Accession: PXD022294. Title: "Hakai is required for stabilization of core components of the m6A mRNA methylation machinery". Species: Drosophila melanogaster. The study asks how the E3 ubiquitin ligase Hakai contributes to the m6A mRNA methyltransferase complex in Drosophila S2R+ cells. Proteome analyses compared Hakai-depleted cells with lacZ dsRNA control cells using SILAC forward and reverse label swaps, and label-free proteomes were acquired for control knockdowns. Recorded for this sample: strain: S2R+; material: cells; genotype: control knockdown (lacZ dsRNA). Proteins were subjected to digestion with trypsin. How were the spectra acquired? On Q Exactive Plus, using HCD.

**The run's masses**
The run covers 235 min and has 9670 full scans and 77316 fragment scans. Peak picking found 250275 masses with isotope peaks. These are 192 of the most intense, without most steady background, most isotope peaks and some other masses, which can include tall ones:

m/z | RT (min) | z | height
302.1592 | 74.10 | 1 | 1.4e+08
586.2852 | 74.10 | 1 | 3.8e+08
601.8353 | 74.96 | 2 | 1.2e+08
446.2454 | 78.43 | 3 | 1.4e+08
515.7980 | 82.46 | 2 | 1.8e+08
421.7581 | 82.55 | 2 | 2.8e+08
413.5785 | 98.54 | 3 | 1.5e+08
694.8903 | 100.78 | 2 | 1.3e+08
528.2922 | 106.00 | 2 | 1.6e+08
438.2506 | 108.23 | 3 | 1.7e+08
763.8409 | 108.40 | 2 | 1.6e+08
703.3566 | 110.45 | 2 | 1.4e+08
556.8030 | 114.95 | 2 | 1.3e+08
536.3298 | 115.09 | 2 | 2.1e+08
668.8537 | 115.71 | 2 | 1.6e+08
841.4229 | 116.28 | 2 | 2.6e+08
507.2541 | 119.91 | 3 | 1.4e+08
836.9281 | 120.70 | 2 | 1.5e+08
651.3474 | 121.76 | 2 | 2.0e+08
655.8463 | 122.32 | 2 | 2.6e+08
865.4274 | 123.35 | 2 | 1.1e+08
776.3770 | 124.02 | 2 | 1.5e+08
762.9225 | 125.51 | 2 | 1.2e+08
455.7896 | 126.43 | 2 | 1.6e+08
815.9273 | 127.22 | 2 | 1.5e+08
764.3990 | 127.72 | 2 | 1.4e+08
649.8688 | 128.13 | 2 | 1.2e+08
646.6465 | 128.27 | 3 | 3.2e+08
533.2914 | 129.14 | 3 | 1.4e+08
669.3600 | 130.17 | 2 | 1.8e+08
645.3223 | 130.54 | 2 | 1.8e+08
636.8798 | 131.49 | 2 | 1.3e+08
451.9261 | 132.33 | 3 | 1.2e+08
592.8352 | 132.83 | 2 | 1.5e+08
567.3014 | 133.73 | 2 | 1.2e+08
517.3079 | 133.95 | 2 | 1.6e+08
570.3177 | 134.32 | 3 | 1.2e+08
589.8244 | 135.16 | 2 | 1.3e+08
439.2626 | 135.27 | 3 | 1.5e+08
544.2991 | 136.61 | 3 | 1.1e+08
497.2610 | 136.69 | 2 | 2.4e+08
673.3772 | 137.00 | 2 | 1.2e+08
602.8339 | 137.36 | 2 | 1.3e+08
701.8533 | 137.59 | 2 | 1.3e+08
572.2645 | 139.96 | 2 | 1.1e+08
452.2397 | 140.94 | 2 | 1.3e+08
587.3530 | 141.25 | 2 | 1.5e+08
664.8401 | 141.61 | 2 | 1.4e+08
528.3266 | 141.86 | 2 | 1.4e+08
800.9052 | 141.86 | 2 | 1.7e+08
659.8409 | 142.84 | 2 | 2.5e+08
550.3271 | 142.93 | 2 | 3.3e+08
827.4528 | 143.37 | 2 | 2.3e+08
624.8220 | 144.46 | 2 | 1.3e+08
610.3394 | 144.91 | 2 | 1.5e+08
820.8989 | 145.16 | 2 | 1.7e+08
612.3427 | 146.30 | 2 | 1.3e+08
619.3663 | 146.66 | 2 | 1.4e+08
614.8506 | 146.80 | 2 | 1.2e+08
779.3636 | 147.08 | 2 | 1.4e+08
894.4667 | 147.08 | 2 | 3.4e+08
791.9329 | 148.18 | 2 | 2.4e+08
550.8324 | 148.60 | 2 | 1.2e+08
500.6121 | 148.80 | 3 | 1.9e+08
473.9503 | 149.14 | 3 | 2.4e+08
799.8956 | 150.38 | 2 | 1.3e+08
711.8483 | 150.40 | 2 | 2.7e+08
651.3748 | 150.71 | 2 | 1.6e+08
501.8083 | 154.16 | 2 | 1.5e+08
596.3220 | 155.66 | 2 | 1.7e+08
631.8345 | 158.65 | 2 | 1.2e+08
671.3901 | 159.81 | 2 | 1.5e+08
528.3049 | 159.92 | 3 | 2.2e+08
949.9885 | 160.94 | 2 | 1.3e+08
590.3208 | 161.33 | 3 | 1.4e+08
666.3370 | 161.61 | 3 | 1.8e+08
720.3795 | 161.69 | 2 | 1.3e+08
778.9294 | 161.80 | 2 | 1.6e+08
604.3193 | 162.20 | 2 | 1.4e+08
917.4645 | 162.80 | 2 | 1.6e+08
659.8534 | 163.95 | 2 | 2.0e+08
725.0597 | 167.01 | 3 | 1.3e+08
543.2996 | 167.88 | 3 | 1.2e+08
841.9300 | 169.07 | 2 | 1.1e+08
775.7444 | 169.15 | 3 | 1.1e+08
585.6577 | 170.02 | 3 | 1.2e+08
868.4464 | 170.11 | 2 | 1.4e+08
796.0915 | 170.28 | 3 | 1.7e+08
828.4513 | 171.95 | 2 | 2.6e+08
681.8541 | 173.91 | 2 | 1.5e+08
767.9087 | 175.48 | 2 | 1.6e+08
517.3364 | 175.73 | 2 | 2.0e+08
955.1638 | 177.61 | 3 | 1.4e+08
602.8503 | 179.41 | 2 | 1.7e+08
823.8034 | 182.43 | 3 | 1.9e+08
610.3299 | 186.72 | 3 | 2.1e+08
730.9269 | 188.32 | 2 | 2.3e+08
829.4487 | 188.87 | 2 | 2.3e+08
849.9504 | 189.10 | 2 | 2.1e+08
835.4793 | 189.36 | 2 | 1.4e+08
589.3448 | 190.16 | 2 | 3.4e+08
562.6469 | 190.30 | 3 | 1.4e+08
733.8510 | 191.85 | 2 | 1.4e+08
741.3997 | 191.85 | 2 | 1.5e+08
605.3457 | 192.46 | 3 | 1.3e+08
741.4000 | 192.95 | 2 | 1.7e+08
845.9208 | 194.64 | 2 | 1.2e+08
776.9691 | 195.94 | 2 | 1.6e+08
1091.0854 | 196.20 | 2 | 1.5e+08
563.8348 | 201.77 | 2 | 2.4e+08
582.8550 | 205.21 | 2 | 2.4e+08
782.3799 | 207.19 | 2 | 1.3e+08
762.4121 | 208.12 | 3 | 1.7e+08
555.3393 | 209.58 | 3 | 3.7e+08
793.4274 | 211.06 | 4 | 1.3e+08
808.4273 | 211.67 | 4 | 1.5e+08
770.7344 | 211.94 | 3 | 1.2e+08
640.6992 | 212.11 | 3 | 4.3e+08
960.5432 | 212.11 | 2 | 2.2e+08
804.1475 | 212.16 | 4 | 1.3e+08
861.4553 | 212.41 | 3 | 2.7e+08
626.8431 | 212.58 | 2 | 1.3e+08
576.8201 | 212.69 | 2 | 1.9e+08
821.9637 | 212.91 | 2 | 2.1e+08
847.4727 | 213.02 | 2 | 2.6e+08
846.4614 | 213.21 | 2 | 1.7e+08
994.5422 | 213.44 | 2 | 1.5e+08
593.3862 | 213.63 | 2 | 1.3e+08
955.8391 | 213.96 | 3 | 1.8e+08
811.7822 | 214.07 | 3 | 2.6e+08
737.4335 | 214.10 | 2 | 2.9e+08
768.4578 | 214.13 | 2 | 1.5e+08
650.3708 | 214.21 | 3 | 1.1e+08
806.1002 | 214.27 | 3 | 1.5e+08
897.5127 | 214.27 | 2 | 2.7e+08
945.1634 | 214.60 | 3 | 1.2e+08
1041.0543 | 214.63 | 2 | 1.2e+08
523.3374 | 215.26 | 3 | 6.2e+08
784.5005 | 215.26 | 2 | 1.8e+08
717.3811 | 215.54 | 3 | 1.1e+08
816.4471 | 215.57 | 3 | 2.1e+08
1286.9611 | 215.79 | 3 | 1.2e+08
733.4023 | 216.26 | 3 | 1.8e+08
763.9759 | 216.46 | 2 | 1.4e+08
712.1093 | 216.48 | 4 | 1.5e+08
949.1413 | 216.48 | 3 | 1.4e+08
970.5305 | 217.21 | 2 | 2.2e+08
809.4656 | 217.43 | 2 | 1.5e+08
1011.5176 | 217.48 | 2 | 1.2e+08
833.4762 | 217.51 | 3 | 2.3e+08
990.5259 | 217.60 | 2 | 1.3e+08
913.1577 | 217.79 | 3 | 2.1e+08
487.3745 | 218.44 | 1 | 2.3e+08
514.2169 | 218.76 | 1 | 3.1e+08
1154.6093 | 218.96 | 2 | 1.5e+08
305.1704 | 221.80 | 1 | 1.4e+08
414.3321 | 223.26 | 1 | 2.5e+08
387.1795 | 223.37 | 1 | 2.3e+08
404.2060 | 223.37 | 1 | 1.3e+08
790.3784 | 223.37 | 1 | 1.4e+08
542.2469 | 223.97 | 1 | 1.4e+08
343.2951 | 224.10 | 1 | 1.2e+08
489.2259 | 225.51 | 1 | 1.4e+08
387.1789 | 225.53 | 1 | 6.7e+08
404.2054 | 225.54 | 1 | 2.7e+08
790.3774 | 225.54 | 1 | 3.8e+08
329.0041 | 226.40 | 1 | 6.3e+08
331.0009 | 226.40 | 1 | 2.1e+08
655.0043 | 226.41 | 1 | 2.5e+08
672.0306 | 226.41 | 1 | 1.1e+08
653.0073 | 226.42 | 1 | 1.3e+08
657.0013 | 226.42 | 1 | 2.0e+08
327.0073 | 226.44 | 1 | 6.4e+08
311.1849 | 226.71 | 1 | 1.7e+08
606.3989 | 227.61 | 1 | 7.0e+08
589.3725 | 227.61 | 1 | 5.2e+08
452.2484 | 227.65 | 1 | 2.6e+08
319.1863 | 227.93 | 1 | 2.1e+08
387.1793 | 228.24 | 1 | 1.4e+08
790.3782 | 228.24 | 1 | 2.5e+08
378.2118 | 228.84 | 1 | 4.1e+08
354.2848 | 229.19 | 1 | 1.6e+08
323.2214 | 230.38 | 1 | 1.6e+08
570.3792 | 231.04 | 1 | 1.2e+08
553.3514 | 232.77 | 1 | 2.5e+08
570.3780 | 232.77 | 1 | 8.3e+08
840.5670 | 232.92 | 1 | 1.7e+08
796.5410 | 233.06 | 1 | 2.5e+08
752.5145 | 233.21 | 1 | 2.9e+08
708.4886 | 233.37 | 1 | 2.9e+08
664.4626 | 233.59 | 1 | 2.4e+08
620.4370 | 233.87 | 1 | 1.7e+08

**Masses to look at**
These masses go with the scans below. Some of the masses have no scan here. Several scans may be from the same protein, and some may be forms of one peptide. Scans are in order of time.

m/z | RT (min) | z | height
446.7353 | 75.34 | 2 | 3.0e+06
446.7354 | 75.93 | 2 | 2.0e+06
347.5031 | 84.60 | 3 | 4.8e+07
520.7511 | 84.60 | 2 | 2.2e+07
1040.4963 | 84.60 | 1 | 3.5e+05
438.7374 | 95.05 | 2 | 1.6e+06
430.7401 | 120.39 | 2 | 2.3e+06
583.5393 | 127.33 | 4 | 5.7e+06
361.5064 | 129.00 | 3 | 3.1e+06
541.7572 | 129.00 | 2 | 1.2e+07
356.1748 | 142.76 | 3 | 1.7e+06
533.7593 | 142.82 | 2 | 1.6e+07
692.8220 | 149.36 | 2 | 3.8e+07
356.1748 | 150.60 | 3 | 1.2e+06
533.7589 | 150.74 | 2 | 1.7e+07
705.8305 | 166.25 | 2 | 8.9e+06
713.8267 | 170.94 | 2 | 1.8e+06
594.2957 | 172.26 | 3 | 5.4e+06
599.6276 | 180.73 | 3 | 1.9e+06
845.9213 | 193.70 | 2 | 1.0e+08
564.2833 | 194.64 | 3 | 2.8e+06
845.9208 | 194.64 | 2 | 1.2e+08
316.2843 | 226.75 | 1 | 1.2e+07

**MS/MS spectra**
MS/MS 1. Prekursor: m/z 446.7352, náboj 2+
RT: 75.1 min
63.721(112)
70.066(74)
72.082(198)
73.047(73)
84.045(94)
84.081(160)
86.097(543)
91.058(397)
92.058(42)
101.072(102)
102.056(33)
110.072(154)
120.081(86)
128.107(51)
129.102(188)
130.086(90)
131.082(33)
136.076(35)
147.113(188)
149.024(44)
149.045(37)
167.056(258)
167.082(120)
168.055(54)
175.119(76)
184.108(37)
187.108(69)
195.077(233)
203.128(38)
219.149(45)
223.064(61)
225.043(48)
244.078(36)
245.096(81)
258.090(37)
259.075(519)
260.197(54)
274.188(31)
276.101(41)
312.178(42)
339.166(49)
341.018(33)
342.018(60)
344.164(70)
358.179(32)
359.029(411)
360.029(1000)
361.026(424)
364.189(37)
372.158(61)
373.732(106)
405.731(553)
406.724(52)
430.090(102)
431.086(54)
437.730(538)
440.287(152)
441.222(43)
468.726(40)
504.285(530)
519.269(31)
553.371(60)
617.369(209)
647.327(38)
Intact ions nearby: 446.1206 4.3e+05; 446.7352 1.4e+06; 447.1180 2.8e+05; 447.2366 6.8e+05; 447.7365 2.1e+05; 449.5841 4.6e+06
Peaks accounted for: y1+ +K (147.11) | y2+ +L (260.20) | y4+ +PM[Oxidation] (504.29) | y5+ +L (617.37) | b2+ +QM[Oxidation] (276.10) | y1-H2O+ (129.10) | y1-NH3+ (130.09) | y4-CH4SO+ (440.29) | y5-CH4SO+ (553.37) | b2-H2O+ (258.09) | b2-NH3+ (259.08) | b3-NH3+ (372.16) | a1+ (101.07) | p-H2O++ (437.73) | int. M[Oxidation]LP (358.18) | imm. P (70.07) | imm. Q-NH3 (84.05) | imm. K-NH3 (84.08) | imm. L/I (86.10)
Peptide call: QM[Oxidation]LPM[Oxidation]LK (prob. 0.99)
Protein: FI07923p (Karybeta3, Q9VN44)

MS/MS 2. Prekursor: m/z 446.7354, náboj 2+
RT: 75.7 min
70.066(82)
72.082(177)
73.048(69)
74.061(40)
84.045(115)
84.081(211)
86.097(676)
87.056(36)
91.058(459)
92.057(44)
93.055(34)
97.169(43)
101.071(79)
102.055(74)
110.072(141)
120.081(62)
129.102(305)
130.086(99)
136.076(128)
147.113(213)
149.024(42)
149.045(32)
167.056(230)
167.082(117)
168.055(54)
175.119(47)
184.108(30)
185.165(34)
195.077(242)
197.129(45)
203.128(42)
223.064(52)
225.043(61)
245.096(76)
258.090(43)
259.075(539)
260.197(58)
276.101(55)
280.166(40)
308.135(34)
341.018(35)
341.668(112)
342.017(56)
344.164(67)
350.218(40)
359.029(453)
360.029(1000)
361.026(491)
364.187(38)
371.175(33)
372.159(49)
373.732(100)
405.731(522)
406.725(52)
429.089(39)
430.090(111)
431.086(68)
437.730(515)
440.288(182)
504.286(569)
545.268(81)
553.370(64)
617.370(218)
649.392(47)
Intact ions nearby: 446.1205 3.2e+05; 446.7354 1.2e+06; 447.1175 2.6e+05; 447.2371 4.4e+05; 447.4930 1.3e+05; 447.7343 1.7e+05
Same precursor as scan 1. Recurring here: that scan's b2+, y1+, y2+, y4+ and y5+.
Peaks accounted for: y1+ +K (147.11) | y2+ +L (260.20) | y4+ +PM[Oxidation] (504.29) | y5+ +L (617.37) | b2+ +QM[Oxidation] (276.10) | y1-H2O+ (129.10) | y1-NH3+ (130.09) | y4-CH4SO+ (440.29) | y5-CH4SO+ (553.37) | b2-H2O+ (258.09) | b2-NH3+ (259.08) | b3-H2O+ (371.18) | b3-NH3+ (372.16) | a1+ (101.07) | p-H2O++ (437.73) | imm. P (70.07) | imm. Q-NH3 (84.05) | imm. K-NH3 (84.08) | imm. L/I (86.10)
Peptide call: QM[Oxidation]LPM[Oxidation]LK (prob. 0.99)
Protein: FI07923p (Karybeta3, Q9VN44)

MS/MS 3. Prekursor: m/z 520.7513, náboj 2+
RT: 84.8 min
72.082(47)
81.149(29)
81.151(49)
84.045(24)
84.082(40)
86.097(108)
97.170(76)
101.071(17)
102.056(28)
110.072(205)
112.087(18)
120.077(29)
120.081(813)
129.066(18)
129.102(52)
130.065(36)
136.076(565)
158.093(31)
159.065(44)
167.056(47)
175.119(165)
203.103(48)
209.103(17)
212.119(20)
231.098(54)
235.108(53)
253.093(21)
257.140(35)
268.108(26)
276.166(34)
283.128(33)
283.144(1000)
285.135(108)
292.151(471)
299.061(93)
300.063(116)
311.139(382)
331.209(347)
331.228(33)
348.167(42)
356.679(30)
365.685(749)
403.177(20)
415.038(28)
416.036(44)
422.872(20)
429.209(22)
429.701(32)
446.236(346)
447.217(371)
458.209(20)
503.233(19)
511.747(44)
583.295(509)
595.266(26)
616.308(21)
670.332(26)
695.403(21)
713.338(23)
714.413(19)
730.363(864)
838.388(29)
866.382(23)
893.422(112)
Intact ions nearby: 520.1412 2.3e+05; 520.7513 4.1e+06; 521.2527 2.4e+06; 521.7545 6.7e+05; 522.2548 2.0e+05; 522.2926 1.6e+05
Peaks accounted for: y1+ +R (175.12) | y3+ +GV (331.21) | y4+ +D (446.24) | y5+ +H (583.30) | y5++ (292.15) | y6+ +F (730.36) | y6++ (365.69) | y7+ +Y (893.42) | y7++ (447.22) | b2+ +FY (311.14) | b3+ +F (458.21) | b4+ +H (595.27) | b7+ +DGV (866.38) | y1-NH3+ (158.09) | y4-NH3+ (429.21) | y6-NH3+ (713.34) | y6-H2O++ (356.68) | a2+ (283.14) | a7+ (838.39) | p-H2O++ (511.75) | int. HD (253.09) | int. FH-CO (257.14) | int. FH (285.14) | imm. V (72.08) | imm. H (110.07) | imm. R-NH3 (112.09) | imm. F (120.08) | imm. Y (136.08)
Peptide call: FYFHDGVR (prob. 0.99)
Protein: FI07923p (Karybeta3, Q9VN44)

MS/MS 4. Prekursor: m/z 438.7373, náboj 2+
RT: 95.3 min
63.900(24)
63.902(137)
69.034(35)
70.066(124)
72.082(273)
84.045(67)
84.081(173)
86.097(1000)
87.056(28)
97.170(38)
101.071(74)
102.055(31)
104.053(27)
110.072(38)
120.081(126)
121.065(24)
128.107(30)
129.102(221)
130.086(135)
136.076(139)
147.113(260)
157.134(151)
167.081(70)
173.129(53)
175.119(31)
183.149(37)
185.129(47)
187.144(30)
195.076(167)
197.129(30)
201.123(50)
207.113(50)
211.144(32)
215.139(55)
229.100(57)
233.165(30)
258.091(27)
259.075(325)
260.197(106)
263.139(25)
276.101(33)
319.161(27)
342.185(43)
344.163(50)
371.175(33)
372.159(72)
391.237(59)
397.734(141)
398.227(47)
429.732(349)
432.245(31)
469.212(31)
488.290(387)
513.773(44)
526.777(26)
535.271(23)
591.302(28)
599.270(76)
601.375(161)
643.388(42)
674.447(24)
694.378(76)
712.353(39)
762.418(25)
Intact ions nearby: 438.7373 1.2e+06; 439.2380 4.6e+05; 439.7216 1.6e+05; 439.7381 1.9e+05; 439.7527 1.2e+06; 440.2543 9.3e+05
Compared with scan 1, this peptide measures about 16.00 Da lighter. The peaks in common include scan 1's b2+, y1+ and y2+. Moved by the same mass: scan 1's y4+ to 488.29, y5+ to 601.38.
Peaks accounted for: y1+ +K (147.11) | y2+ +L (260.20) | y3+ +M (391.24) | y4+ +P (488.29) | y5+ +L (601.38) | b2+ +QM[Oxidation] (276.10) | y1-H2O+ (129.10) | y1-NH3+ (130.09) | b2-H2O+ (258.09) | b2-NH3+ (259.08) | b3-H2O+ (371.18) | b3-NH3+ (372.16) | b4-NH3+ (469.21) | b5-H2O+ (599.27) | b6-H2O+ (712.35) | a1+ (101.07) | p-H2O++ (429.73) | int. LP-CO (183.15) | int. LP (211.14) | int. PM (229.10) | int. LPM (342.19) | imm. P (70.07) | imm. Q-NH3 (84.05) | imm. K-NH3 (84.08) | imm. L/I (86.10) | imm. M (104.05)
Peptide call: QM[Oxidation]LPMLK (prob. 0.99)
Protein: FI07923p (Karybeta3, Q9VN44)

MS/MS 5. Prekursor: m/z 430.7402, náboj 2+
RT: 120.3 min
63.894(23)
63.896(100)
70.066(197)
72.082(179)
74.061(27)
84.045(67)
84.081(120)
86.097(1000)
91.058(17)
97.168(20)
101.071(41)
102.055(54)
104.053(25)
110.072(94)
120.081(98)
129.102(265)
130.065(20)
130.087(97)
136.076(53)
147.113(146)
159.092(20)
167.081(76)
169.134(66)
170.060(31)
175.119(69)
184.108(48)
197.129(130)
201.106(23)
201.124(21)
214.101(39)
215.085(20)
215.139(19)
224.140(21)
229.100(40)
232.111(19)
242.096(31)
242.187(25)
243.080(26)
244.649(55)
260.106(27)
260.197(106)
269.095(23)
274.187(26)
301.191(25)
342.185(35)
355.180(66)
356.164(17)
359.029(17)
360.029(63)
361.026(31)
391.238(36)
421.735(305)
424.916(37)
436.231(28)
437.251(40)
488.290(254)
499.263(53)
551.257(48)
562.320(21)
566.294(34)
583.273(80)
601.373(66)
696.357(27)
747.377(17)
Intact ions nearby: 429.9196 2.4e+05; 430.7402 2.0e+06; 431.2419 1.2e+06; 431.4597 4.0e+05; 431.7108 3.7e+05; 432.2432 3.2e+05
Compared with scan 4, this peptide measures about 15.99 Da lighter. The peaks in common include that scan's y1+, y2+, y3+, y4+ and y5+. Shifted by that mass: scan 4's b2+ to 260.11.
Peaks accounted for: y1+ +K (147.11) | y2+ +L (260.20) | y3+ +M (391.24) | y4+ +P (488.29) | y4++ (244.65) | y5+ +L (601.37) | y5++ (301.19) | b2+ +QM (260.11) | y1-H2O+ (129.10) | y1-NH3+ (130.09) | y2-H2O+ (242.19) | b2-H2O+ (242.10) | b2-NH3+ (243.08) | b3-H2O+ (355.18) | b3-NH3+ (356.16) | b5-H2O+ (583.27) | b6-H2O+ (696.36) | a1+ (101.07) | a2+ (232.11) | p-H2O++ (421.74) | int. PM-CO (201.11) | int. PM (229.10) | int. MLP (342.19) | imm. P (70.07) | imm. Q-NH3 (84.05) | imm. K-NH3 (84.08) | imm. L/I (86.10) | imm. M (104.05)
Peptide call: QMLPMLK (prob. 0.99)
Protein: FI07923p (Karybeta3, Q9VN44)

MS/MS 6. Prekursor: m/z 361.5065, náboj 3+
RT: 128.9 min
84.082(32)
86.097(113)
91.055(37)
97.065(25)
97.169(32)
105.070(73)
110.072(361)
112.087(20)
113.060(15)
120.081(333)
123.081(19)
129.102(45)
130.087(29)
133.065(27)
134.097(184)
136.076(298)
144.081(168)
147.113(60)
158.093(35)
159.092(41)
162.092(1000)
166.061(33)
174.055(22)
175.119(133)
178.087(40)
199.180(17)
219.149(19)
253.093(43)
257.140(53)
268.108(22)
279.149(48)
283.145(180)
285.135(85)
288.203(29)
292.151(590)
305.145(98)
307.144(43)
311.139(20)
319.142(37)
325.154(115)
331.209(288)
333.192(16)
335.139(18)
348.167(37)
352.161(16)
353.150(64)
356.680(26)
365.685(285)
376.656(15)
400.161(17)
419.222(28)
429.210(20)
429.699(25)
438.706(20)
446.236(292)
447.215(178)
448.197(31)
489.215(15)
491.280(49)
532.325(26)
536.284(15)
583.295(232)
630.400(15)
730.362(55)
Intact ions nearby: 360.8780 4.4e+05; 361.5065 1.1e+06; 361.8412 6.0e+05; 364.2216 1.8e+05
Relative to scan 3, the neutral mass is about 42.01 Da heavier. Recurring here: that scan's y1+, y3+, y4+, y5+, y5++, y6+, y6++ and y7++. Moved by the same mass: that scan's b2+ to 353.15.
Peaks accounted for: y1+ +R (175.12) | y3+ +GV (331.21) | y4+ +D (446.24) | y5+ +H (583.30) | y5++ (292.15) | y6+ +F (730.36) | y6++ (365.69) | y7++ +Y (447.22) | b2+ +[Acetyl]-FY (353.15) | b4++ +FH (319.14) | b5++ +D (376.66) | y1-NH3+ (158.09) | y4-NH3+ (429.21) | y5-H2O++ (283.15) | y6-H2O++ (356.68) | y7-NH3++ (438.71) | b2-H2O+ (335.14) | a1+ (162.09) | a2+ (325.15) | int. HD (253.09) | int. FH-CO (257.14) | int. FH (285.14) | int. YF (311.14) | int. FHD (400.16) | int. YFH (448.20) | imm. H (110.07) | imm. R-NH3 (112.09) | imm. F (120.08) | imm. Y (136.08)
Peptide call: [Acetyl]-FYFHDGVR (prob. 0.85)
Protein: FI07923p (Karybeta3, Q9VN44)

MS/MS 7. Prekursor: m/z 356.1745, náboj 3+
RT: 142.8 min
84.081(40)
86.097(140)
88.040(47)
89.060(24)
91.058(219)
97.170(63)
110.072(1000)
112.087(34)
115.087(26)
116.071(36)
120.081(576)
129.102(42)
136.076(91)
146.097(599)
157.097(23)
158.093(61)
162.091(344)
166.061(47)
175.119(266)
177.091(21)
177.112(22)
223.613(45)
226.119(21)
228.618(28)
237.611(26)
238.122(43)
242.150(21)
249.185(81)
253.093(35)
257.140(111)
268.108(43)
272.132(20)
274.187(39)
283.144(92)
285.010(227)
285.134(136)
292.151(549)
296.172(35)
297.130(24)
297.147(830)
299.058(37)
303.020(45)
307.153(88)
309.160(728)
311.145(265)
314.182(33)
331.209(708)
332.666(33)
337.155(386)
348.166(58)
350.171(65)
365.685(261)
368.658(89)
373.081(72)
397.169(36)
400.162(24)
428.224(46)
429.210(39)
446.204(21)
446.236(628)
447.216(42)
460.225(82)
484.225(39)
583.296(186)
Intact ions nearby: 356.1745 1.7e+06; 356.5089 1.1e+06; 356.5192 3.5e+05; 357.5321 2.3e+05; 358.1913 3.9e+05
Against scan 3, this peptide measures about 26.01 Da heavier. Recurring here: that scan's y1+, y3+, y4+, y5+, y5++, y6++ and y7++. Moved by the same mass: scan 3's b2+ to 337.16, b3+ to 484.23.
Peaks accounted for: y1+ +R (175.12) | y2+ +V (274.19) | y3+ +G (331.21) | y4+ +D (446.24) | y5+ +H (583.30) | y5++ (292.15) | y6++ +F (365.69) | y7++ +Y (447.22) | b2+ +[Delta:H(2)C(2)]-FY (337.16) | b3+ +F (484.23) | b4++ +H (311.15) | b5++ +D (368.66) | b6++ +G (397.17) | y1-NH3+ (158.09) | y3-NH3+ (314.18) | y4-H2O+ (428.22) | y4-NH3+ (429.21) | y5-H2O++ (283.14) | a1+ (146.10) | a2+ (309.16) | p-H2O+++ (350.17) | int. GV-CO (129.10) | int. GV (157.10) | int. HD (253.09) | int. FH-CO (257.14) | int. FH (285.13) | int. FHD (400.16) | imm. D (88.04) | imm. H (110.07) | imm. R-NH3 (112.09) | imm. F (120.08) | imm. Y (136.08)
Peptide call: [Delta:H(2)C(2)]-FYFHDGVR (prob. 0.85)
Protein: FI07923p (Karybeta3, Q9VN44)

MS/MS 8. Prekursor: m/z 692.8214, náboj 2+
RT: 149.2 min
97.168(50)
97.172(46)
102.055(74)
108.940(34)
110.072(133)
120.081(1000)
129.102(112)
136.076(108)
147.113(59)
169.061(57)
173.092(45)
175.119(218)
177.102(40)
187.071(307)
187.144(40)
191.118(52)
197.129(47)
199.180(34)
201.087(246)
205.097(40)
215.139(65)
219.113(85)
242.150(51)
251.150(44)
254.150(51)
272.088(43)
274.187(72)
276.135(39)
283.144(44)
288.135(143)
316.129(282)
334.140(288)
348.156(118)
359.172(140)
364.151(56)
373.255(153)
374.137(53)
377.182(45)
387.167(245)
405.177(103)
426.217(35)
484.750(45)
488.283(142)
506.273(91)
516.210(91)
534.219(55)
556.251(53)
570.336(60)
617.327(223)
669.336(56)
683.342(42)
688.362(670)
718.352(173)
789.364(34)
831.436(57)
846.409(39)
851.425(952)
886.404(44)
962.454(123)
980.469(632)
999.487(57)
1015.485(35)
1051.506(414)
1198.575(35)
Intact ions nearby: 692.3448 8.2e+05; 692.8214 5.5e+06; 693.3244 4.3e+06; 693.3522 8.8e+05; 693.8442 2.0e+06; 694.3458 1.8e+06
Peaks accounted for: y1+ +R (175.12) | y2+ +V (274.19) | y3+ +V (373.26) | y4+ +D (488.28) | y5+ +E (617.33) | y6+ +A (688.36) | y7+ +Y (851.43) | y7++ (426.22) | y8+ +E (980.47) | y9+ +A (1051.51) | y10+ +F (1198.58) | b2+ +EG (187.07) | b3+ +F (334.14) | b4+ +A (405.18) | b5+ +E (534.22) | y8-H2O+ (962.45) | b2-H2O+ (169.06) | b3-H2O+ (316.13) | b4-H2O+ (387.17) | b5-H2O+ (516.21) | a1+ (102.06) | a4+ (377.18) | int. AE-CO (173.09) | int. GF-CO (177.10) | int. FA-CO (191.12) | int. AE (201.09) | int. GF (205.10) | int. FA (219.11) | int. GFA (276.14) | int. FAE (348.16) | int. AEY (364.15) | imm. F (120.08) | imm. Y (136.08)
Peptide call: EGFAEYAEDVVR (prob. 0.99)
Protein: FI07923p (Karybeta3, Q9VN44)

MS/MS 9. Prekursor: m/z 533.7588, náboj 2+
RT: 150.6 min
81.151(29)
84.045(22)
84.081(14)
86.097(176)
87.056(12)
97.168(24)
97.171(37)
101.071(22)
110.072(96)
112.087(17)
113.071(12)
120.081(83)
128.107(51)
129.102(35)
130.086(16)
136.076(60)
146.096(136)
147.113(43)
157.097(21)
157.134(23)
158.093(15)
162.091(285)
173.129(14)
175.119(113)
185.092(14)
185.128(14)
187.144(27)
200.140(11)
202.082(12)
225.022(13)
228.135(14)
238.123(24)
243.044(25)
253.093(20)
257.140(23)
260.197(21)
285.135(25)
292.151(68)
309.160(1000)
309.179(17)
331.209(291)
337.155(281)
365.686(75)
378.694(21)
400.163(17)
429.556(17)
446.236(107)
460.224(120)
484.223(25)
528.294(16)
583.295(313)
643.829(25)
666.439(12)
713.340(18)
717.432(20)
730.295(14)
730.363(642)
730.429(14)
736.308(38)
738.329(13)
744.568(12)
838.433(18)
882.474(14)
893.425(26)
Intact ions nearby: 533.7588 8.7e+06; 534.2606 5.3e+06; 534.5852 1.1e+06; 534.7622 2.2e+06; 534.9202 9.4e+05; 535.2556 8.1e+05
The same neutral mass as scan 7, at another charge, but 8 min later. The peaks in common include that scan's b2+, b3+, y1+, y3+, y4+, y5+, y5++ and y6++.
Peaks accounted for: y1+ +R (175.12) | y3+ +GV (331.21) | y4+ +D (446.24) | y5+ +H (583.30) | y5++ (292.15) | y6+ +F (730.36) | y6++ (365.69) | y7+ +Y (893.43) | b2+ +[Delta:H(2)C(2)]-FY (337.16) | b3+ +F (484.22) | b5+ +HD (736.31) | y1-NH3+ (158.09) | y6-NH3+ (713.34) | a1+ (146.10) | a2+ (309.16) | int. GV-CO (129.10) | int. GV (157.10) | int. HD (253.09) | int. FH-CO (257.14) | int. FH (285.14) | int. FHD (400.16) | imm. H (110.07) | imm. R-NH3 (112.09) | imm. F (120.08) | imm. Y (136.08)
Peptide call: [Delta:H(2)C(2)]-FYFHDGVR (prob. 0.75)
Protein: FI07923p (Karybeta3, Q9VN44), if the peptide is right

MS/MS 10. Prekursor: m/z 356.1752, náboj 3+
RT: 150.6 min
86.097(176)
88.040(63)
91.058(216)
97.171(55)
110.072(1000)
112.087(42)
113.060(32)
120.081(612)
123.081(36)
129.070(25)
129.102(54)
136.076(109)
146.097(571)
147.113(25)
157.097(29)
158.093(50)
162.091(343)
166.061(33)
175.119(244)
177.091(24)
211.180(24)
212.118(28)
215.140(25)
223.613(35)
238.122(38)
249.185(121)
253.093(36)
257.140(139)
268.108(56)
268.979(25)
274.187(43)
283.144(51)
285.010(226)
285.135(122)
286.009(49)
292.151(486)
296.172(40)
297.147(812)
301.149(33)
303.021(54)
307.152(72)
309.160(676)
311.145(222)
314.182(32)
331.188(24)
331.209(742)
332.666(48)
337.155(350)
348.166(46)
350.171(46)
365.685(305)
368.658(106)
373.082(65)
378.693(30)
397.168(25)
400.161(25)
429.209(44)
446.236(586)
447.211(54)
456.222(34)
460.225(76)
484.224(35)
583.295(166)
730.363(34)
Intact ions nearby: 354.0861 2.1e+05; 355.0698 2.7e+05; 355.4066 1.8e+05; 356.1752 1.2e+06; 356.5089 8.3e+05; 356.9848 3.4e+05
Same precursor as scan 7, but 8 min later. Shared peaks include that scan's b6++, y1+, y2+, y3+, y4+, y5+, y5++ and y6++.
Peaks accounted for: y1+ +R (175.12) | y2+ +V (274.19) | y3+ +G (331.21) | y4+ +D (446.24) | y5+ +H (583.30) | y5++ (292.15) | y6+ +F (730.36) | y6++ (365.69) | b2+ +[Delta:H(2)C(2)]-FY (337.16) | b3+ +F (484.22) | b4++ +H (311.15) | b5++ +D (368.66) | b6++ +G (397.17) | y1-NH3+ (158.09) | y3-NH3+ (314.18) | y4-NH3+ (429.21) | y5-H2O++ (283.14) | a1+ (146.10) | a2+ (309.16) | p-H2O+++ (350.17) | int. GV-CO (129.10) | int. GV (157.10) | int. HD (253.09) | int. FH-CO (257.14) | int. FH (285.14) | int. FHD (400.16) | imm. D (88.04) | imm. H (110.07) | imm. R-NH3 (112.09) | imm. F (120.08) | imm. Y (136.08)
Peptide call: [Delta:H(2)C(2)]-FYFHDGVR (prob. 0.75)
Protein: FI07923p (Karybeta3, Q9VN44), if the peptide is right

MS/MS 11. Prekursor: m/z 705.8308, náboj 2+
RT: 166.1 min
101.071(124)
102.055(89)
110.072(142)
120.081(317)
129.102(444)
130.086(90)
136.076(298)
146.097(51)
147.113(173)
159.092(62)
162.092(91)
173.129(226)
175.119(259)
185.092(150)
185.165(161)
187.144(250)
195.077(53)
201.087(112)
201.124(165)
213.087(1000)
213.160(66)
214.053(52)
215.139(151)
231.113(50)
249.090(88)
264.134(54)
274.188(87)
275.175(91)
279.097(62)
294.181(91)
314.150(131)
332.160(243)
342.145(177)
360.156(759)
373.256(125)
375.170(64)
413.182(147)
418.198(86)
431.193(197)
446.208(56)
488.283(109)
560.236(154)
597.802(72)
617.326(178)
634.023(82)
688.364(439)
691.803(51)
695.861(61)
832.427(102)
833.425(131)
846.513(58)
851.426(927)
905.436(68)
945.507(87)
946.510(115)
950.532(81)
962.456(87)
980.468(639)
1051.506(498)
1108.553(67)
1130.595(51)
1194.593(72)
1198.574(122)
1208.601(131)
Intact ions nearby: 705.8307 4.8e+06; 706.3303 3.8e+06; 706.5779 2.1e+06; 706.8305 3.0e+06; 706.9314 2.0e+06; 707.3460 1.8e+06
Compared with scan 8, the neutral mass is about 26.02 Da heavier. The peaks in common include scan 8's y3+, y4+, y5+, y6+, y7+, y8+, y9+ and y10+. Moved by the same mass: scan 8's b2+ to 213.09, b3+ to 360.16, b4+ to 431.19, b5+ to 560.24.
Peaks accounted for: y1+ +R (175.12) | y2+ +V (274.19) | y3+ +V (373.26) | y4+ +D (488.28) | y5+ +E (617.33) | y6+ +A (688.36) | y7+ +Y (851.43) | y8+ +E (980.47) | y9+ +A (1051.51) | y10+ +F (1198.57) | b2+ +[Delta:H(2)C(2)]-EG (213.09) | b3+ +F (360.16) | b4+ +A (431.19) | b5+ +E (560.24) | y8-H2O+ (962.46) | b2-H2O+ (195.08) | b3-H2O+ (342.15) | b4-H2O+ (413.18) | a2+ (185.09) | a3+ (332.16) | int. AE (201.09) | imm. E (102.06) | imm. F (120.08) | imm. Y (136.08)
Peptide call: [Delta:H(2)C(2)]-EGFAEYAEDVVR (prob. 0.85)
Protein: FI07923p (Karybeta3, Q9VN44)

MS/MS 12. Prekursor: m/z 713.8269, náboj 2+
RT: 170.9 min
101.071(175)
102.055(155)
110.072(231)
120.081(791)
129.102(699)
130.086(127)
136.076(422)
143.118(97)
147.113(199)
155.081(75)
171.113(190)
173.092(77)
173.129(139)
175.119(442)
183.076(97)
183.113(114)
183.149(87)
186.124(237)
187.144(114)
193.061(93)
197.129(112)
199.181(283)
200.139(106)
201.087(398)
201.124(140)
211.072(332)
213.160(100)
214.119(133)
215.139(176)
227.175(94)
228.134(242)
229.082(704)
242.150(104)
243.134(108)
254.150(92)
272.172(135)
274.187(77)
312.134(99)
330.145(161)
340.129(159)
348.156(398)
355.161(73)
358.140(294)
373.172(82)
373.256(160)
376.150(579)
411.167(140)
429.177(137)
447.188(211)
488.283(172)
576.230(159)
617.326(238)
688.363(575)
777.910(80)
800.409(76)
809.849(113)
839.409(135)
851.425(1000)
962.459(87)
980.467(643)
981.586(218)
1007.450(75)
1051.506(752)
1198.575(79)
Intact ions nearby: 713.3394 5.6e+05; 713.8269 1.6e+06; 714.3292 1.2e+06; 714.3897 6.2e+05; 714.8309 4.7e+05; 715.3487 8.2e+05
Relative to scan 8, this peptide measures about 42.01 Da heavier. Shared peaks include scan 8's y3+, y4+, y5+, y6+, y7+, y8+, y9+ and y10+. Shifted by that mass: that scan's b2+ to 229.08, b3+ to 376.15, b4+ to 447.19, b5+ to 576.23.
Peaks accounted for: y1+ +R (175.12) | y2+ +V (274.19) | y3+ +V (373.26) | y4+ +D (488.28) | y5+ +E (617.33) | y6+ +A (688.36) | y7+ +Y (851.43) | y8+ +E (980.47) | y9+ +A (1051.51) | y10+ +F (1198.58) | b2+ +[Acetyl]-EG (229.08) | b3+ +F (376.15) | b4+ +A (447.19) | b5+ +E (576.23) | y8-H2O+ (962.46) | b2-H2O+ (211.07) | b3-H2O+ (358.14) | b4-H2O+ (429.18) | a2+ (201.09) | a3+ (348.16) | imm. E (102.06) | imm. F (120.08) | imm. Y (136.08)
Peptide call: [Acetyl]-EGFAEYAEDVVR (prob. 0.85)
Protein: FI07923p (Karybeta3, Q9VN44)

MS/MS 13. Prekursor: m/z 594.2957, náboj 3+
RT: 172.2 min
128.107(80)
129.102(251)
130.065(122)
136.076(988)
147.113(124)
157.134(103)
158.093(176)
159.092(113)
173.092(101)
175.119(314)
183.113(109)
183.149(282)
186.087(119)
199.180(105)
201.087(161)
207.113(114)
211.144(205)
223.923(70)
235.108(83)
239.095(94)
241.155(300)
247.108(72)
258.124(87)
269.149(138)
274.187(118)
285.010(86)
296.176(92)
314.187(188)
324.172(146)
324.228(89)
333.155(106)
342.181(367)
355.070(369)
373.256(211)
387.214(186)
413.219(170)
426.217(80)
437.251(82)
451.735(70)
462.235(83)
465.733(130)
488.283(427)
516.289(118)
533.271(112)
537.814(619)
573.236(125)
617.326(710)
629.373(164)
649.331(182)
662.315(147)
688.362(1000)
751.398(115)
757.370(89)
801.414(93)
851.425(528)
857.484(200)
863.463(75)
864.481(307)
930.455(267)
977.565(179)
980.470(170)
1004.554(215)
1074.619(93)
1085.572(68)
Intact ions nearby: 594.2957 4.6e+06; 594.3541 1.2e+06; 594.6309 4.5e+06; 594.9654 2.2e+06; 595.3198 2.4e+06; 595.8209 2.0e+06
Against scan 11, the neutral mass is about 370.22 Da heavier. The peaks in common include that scan's y1+, y2+, y3+, y4+, y5+, y6+, y7+ and y8+. Shifted by that mass: that scan's b4+ to 801.41 (b7+ here), b5+ to 930.46 (b8+ here).
Peaks accounted for: y1+ +R (175.12) | y2+ +V (274.19) | y3+ +V (373.26) | y4+ +D (488.28) | y5+ +E (617.33) | y6+ +A (688.36) | y7+ +Y (851.43) | y7++ (426.22) | y8+ +E (980.47) | b2+ +[Delta:H(2)C(2)]-EL (269.15) | b7+ (801.41) | b8+ +E (930.46) | b8++ (465.73) | y1-NH3+ (158.09) | a2+ (241.16) | int. AE-CO (173.09) | int. AE (201.09) | int. YA-CO (207.11) | int. YA (235.11) | int. KEGF (462.24) | imm. Y (136.08)
Peptide call: [Delta:H(2)C(2)]-ELKEGFAEYAEDVVR (prob. 0.75)
Protein: FI07923p (Karybeta3, Q9VN44), if the peptide is right

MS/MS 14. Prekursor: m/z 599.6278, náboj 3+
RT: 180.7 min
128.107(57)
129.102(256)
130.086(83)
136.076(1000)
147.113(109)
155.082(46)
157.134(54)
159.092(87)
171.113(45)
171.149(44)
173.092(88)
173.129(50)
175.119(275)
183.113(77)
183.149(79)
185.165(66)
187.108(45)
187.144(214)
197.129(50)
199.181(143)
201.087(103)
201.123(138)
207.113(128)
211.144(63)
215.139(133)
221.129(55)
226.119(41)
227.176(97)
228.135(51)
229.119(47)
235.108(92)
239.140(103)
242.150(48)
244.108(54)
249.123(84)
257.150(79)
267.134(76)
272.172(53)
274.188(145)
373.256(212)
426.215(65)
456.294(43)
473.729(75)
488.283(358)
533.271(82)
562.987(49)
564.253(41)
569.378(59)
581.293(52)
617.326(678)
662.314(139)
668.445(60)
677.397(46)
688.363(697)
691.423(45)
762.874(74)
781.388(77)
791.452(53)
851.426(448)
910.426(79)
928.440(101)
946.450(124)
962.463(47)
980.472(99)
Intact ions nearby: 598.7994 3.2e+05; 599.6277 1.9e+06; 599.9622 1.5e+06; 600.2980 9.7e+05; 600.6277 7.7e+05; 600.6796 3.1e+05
Compared with scan 12, the neutral mass is about 370.22 Da heavier. Recurring here: scan 12's y1+, y2+, y3+, y4+, y5+, y6+, y7+ and y8+. Shifted by that mass: that scan's b5+ to 946.45 (b8+ here).
Peaks accounted for: y1+ +R (175.12) | y2+ +V (274.19) | y3+ +V (373.26) | y4+ +D (488.28) | y5+ +E (617.33) | y6+ +A (688.36) | y7+ +Y (851.43) | y7++ (426.22) | y8+ +E (980.47) | b8+ (946.45) | b8++ (473.73) | y8-H2O+ (962.46) | b2-H2O+ (267.13) | b5-H2O+ (581.29) | b8-H2O+ (928.44) | a2+ (257.15) | int. AE-CO (173.09) | int. AE (201.09) | int. YA-CO (207.11) | int. YA (235.11) | imm. Y (136.08)
Peptide call: [Acetyl]-ELKEGFAEYAEDVVR (prob. 0.70)
Protein: FI07923p (Karybeta3, Q9VN44), if the peptide is right

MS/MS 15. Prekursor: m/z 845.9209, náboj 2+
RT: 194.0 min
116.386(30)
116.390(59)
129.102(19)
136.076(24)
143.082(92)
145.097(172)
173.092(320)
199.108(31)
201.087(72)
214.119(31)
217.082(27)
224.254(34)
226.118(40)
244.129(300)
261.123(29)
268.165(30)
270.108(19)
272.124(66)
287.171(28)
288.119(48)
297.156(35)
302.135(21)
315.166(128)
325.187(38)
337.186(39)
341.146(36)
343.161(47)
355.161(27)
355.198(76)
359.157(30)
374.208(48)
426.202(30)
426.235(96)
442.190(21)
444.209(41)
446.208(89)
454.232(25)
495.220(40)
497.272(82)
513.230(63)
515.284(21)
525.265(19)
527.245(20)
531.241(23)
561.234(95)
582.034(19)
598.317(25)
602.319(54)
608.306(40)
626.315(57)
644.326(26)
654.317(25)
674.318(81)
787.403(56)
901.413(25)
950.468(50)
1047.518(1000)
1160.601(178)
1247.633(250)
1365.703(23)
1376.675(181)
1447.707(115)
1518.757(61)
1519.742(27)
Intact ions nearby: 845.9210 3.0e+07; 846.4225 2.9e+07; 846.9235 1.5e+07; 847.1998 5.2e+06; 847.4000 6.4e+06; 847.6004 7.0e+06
Peaks accounted for: y3+ +C[Nethylmaleimide]AK (446.21) | y4+ +D (561.23) | y5+ +L (674.32) | y6+ +L (787.40) | y7+ +Y (950.47) | y8+ +P (1047.52) | y9+ +L (1160.60) | y10+ +S (1247.63) | y11+ +E (1376.68) | y12+ +A (1447.71) | y13+ +A (1518.76) | b2+ +TA (173.09) | b3+ +A (244.13) | b4+ +A (315.17) | b5+ +E (444.21) | b6+ +S (531.24) | b7+ +L (644.33) | y1-H2O+ (129.10) | b3-H2O+ (226.12) | b4-H2O+ (297.16) | b5-H2O+ (426.20) | b6-H2O+ (513.23) | b7-H2O+ (626.32) | a2+ (145.10) | a4+ (287.17) | int. AA (143.08) | int. AE (201.09) | int. AAA (214.12) | int. ES (217.08) | int. PY (261.12) | int. AES-H2O (270.11) | int. AAE (272.12) | int. AES (288.12) | int. AAAE (343.16) | int. AAES (359.16) | int. LPY (374.21) | int. PYLLD (602.32) | imm. Y (136.08)
Peptide call: TAAAESLPYLLDC[Nethylmaleimide]AK (prob. 0.99)
Protein: FI07923p (Karybeta3, Q9VN44)

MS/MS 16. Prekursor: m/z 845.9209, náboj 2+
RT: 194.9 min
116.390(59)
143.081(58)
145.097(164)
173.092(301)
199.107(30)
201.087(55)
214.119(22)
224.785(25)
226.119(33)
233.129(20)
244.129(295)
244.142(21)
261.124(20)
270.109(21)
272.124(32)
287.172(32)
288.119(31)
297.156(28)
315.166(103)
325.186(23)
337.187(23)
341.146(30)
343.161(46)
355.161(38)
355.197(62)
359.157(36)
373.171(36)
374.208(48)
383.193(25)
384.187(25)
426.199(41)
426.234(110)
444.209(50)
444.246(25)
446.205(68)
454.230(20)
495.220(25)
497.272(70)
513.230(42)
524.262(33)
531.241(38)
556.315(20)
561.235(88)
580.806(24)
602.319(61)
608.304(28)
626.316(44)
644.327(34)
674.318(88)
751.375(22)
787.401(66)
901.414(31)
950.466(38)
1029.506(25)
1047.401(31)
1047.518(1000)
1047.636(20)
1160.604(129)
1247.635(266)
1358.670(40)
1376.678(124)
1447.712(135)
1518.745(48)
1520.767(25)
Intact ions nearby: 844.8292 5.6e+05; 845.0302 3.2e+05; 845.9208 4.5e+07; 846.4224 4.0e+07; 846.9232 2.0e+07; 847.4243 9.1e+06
The same precursor as scan 15. Recurring here: that scan's y6+, y7+, y8+, y9+, y10+, y11+, y12+ and y13+.
Peaks accounted for: y3+ +C[Nethylmaleimide]AK (446.21) | y4+ +D (561.24) | y5+ +L (674.32) | y6+ +L (787.40) | y7+ +Y (950.47) | y8+ +P (1047.52) | y8++ (524.26) | y9+ +L (1160.60) | y9++ (580.81) | y10+ +S (1247.64) | y11+ +E (1376.68) | y12+ +A (1447.71) | y13+ +A (1518.75) | b2+ +TA (173.09) | b3+ +A (244.13) | b4+ +A (315.17) | b5+ +E (444.21) | b6+ +S (531.24) | b7+ +L (644.33) | y8-H2O+ (1029.51) | y11-H2O+ (1358.67) | b3-H2O+ (226.12) | b4-H2O+ (297.16) | b5-H2O+ (426.20) | b6-H2O+ (513.23) | b7-H2O+ (626.32) | a2+ (145.10) | a4+ (287.17) | int. AA (143.08) | int. AE (201.09) | int. AAA (214.12) | int. PY-CO (233.13) | int. PY (261.12) | int. AES-H2O (270.11) | int. AAE (272.12) | int. AES (288.12) | int. AAAE (343.16) | int. AAES (359.16) | int. LPY (374.21) | int. PYLLD (602.32)
Peptide call: TAAAESLPYLLDC[Nethylmaleimide]AK (prob. 0.99)
Protein: FI07923p (Karybeta3, Q9VN44)

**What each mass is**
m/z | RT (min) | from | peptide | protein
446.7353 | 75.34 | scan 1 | QM[Oxidation]LPM[Oxidation]LK | Karybeta3
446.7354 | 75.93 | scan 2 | QM[Oxidation]LPM[Oxidation]LK | Karybeta3
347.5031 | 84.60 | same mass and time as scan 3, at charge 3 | FYFHDGVR | Karybeta3
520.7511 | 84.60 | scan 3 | FYFHDGVR | Karybeta3
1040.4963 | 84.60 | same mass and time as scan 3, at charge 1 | FYFHDGVR | Karybeta3
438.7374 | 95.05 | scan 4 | QM[Oxidation]LPMLK | Karybeta3
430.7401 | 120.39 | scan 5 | QMLPMLK | Karybeta3
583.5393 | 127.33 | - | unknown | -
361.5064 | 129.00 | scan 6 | [Acetyl]-FYFHDGVR | Karybeta3
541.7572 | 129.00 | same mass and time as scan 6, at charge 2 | [Acetyl]-FYFHDGVR | Karybeta3
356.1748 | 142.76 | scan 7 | [Delta:H(2)C(2)]-FYFHDGVR | Karybeta3
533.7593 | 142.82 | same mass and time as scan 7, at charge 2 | [Delta:H(2)C(2)]-FYFHDGVR | Karybeta3
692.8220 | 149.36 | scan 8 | EGFAEYAEDVVR | Karybeta3
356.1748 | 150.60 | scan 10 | [Delta:H(2)C(2)]-FYFHDGVR (uncertain) | Karybeta3, if the peptide is right
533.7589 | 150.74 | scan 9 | [Delta:H(2)C(2)]-FYFHDGVR (uncertain) | Karybeta3, if the peptide is right
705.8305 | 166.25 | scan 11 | [Delta:H(2)C(2)]-EGFAEYAEDVVR | Karybeta3
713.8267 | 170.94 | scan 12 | [Acetyl]-EGFAEYAEDVVR | Karybeta3
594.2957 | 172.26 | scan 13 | [Delta:H(2)C(2)]-ELKEGFAEYAEDVVR (uncertain) | Karybeta3, if the peptide is right
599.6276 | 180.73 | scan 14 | [Acetyl]-ELKEGFAEYAEDVVR (uncertain) | Karybeta3, if the peptide is right
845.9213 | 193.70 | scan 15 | TAAAESLPYLLDC[Nethylmaleimide]AK | Karybeta3
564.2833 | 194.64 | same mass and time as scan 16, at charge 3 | TAAAESLPYLLDC[Nethylmaleimide]AK | Karybeta3
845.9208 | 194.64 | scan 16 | TAAAESLPYLLDC[Nethylmaleimide]AK | Karybeta3
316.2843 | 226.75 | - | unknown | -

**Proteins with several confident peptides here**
- Scans 1, 2, 3, 4, 5, 6, 7, 8, 11, 12, 15 and 16: 4 peptides of FI07923p (Karybeta3, Q9VN44). These scans cover residues 695-736 of its 1105 residues. Scans 9, 10, 13 and 14 may belong here too.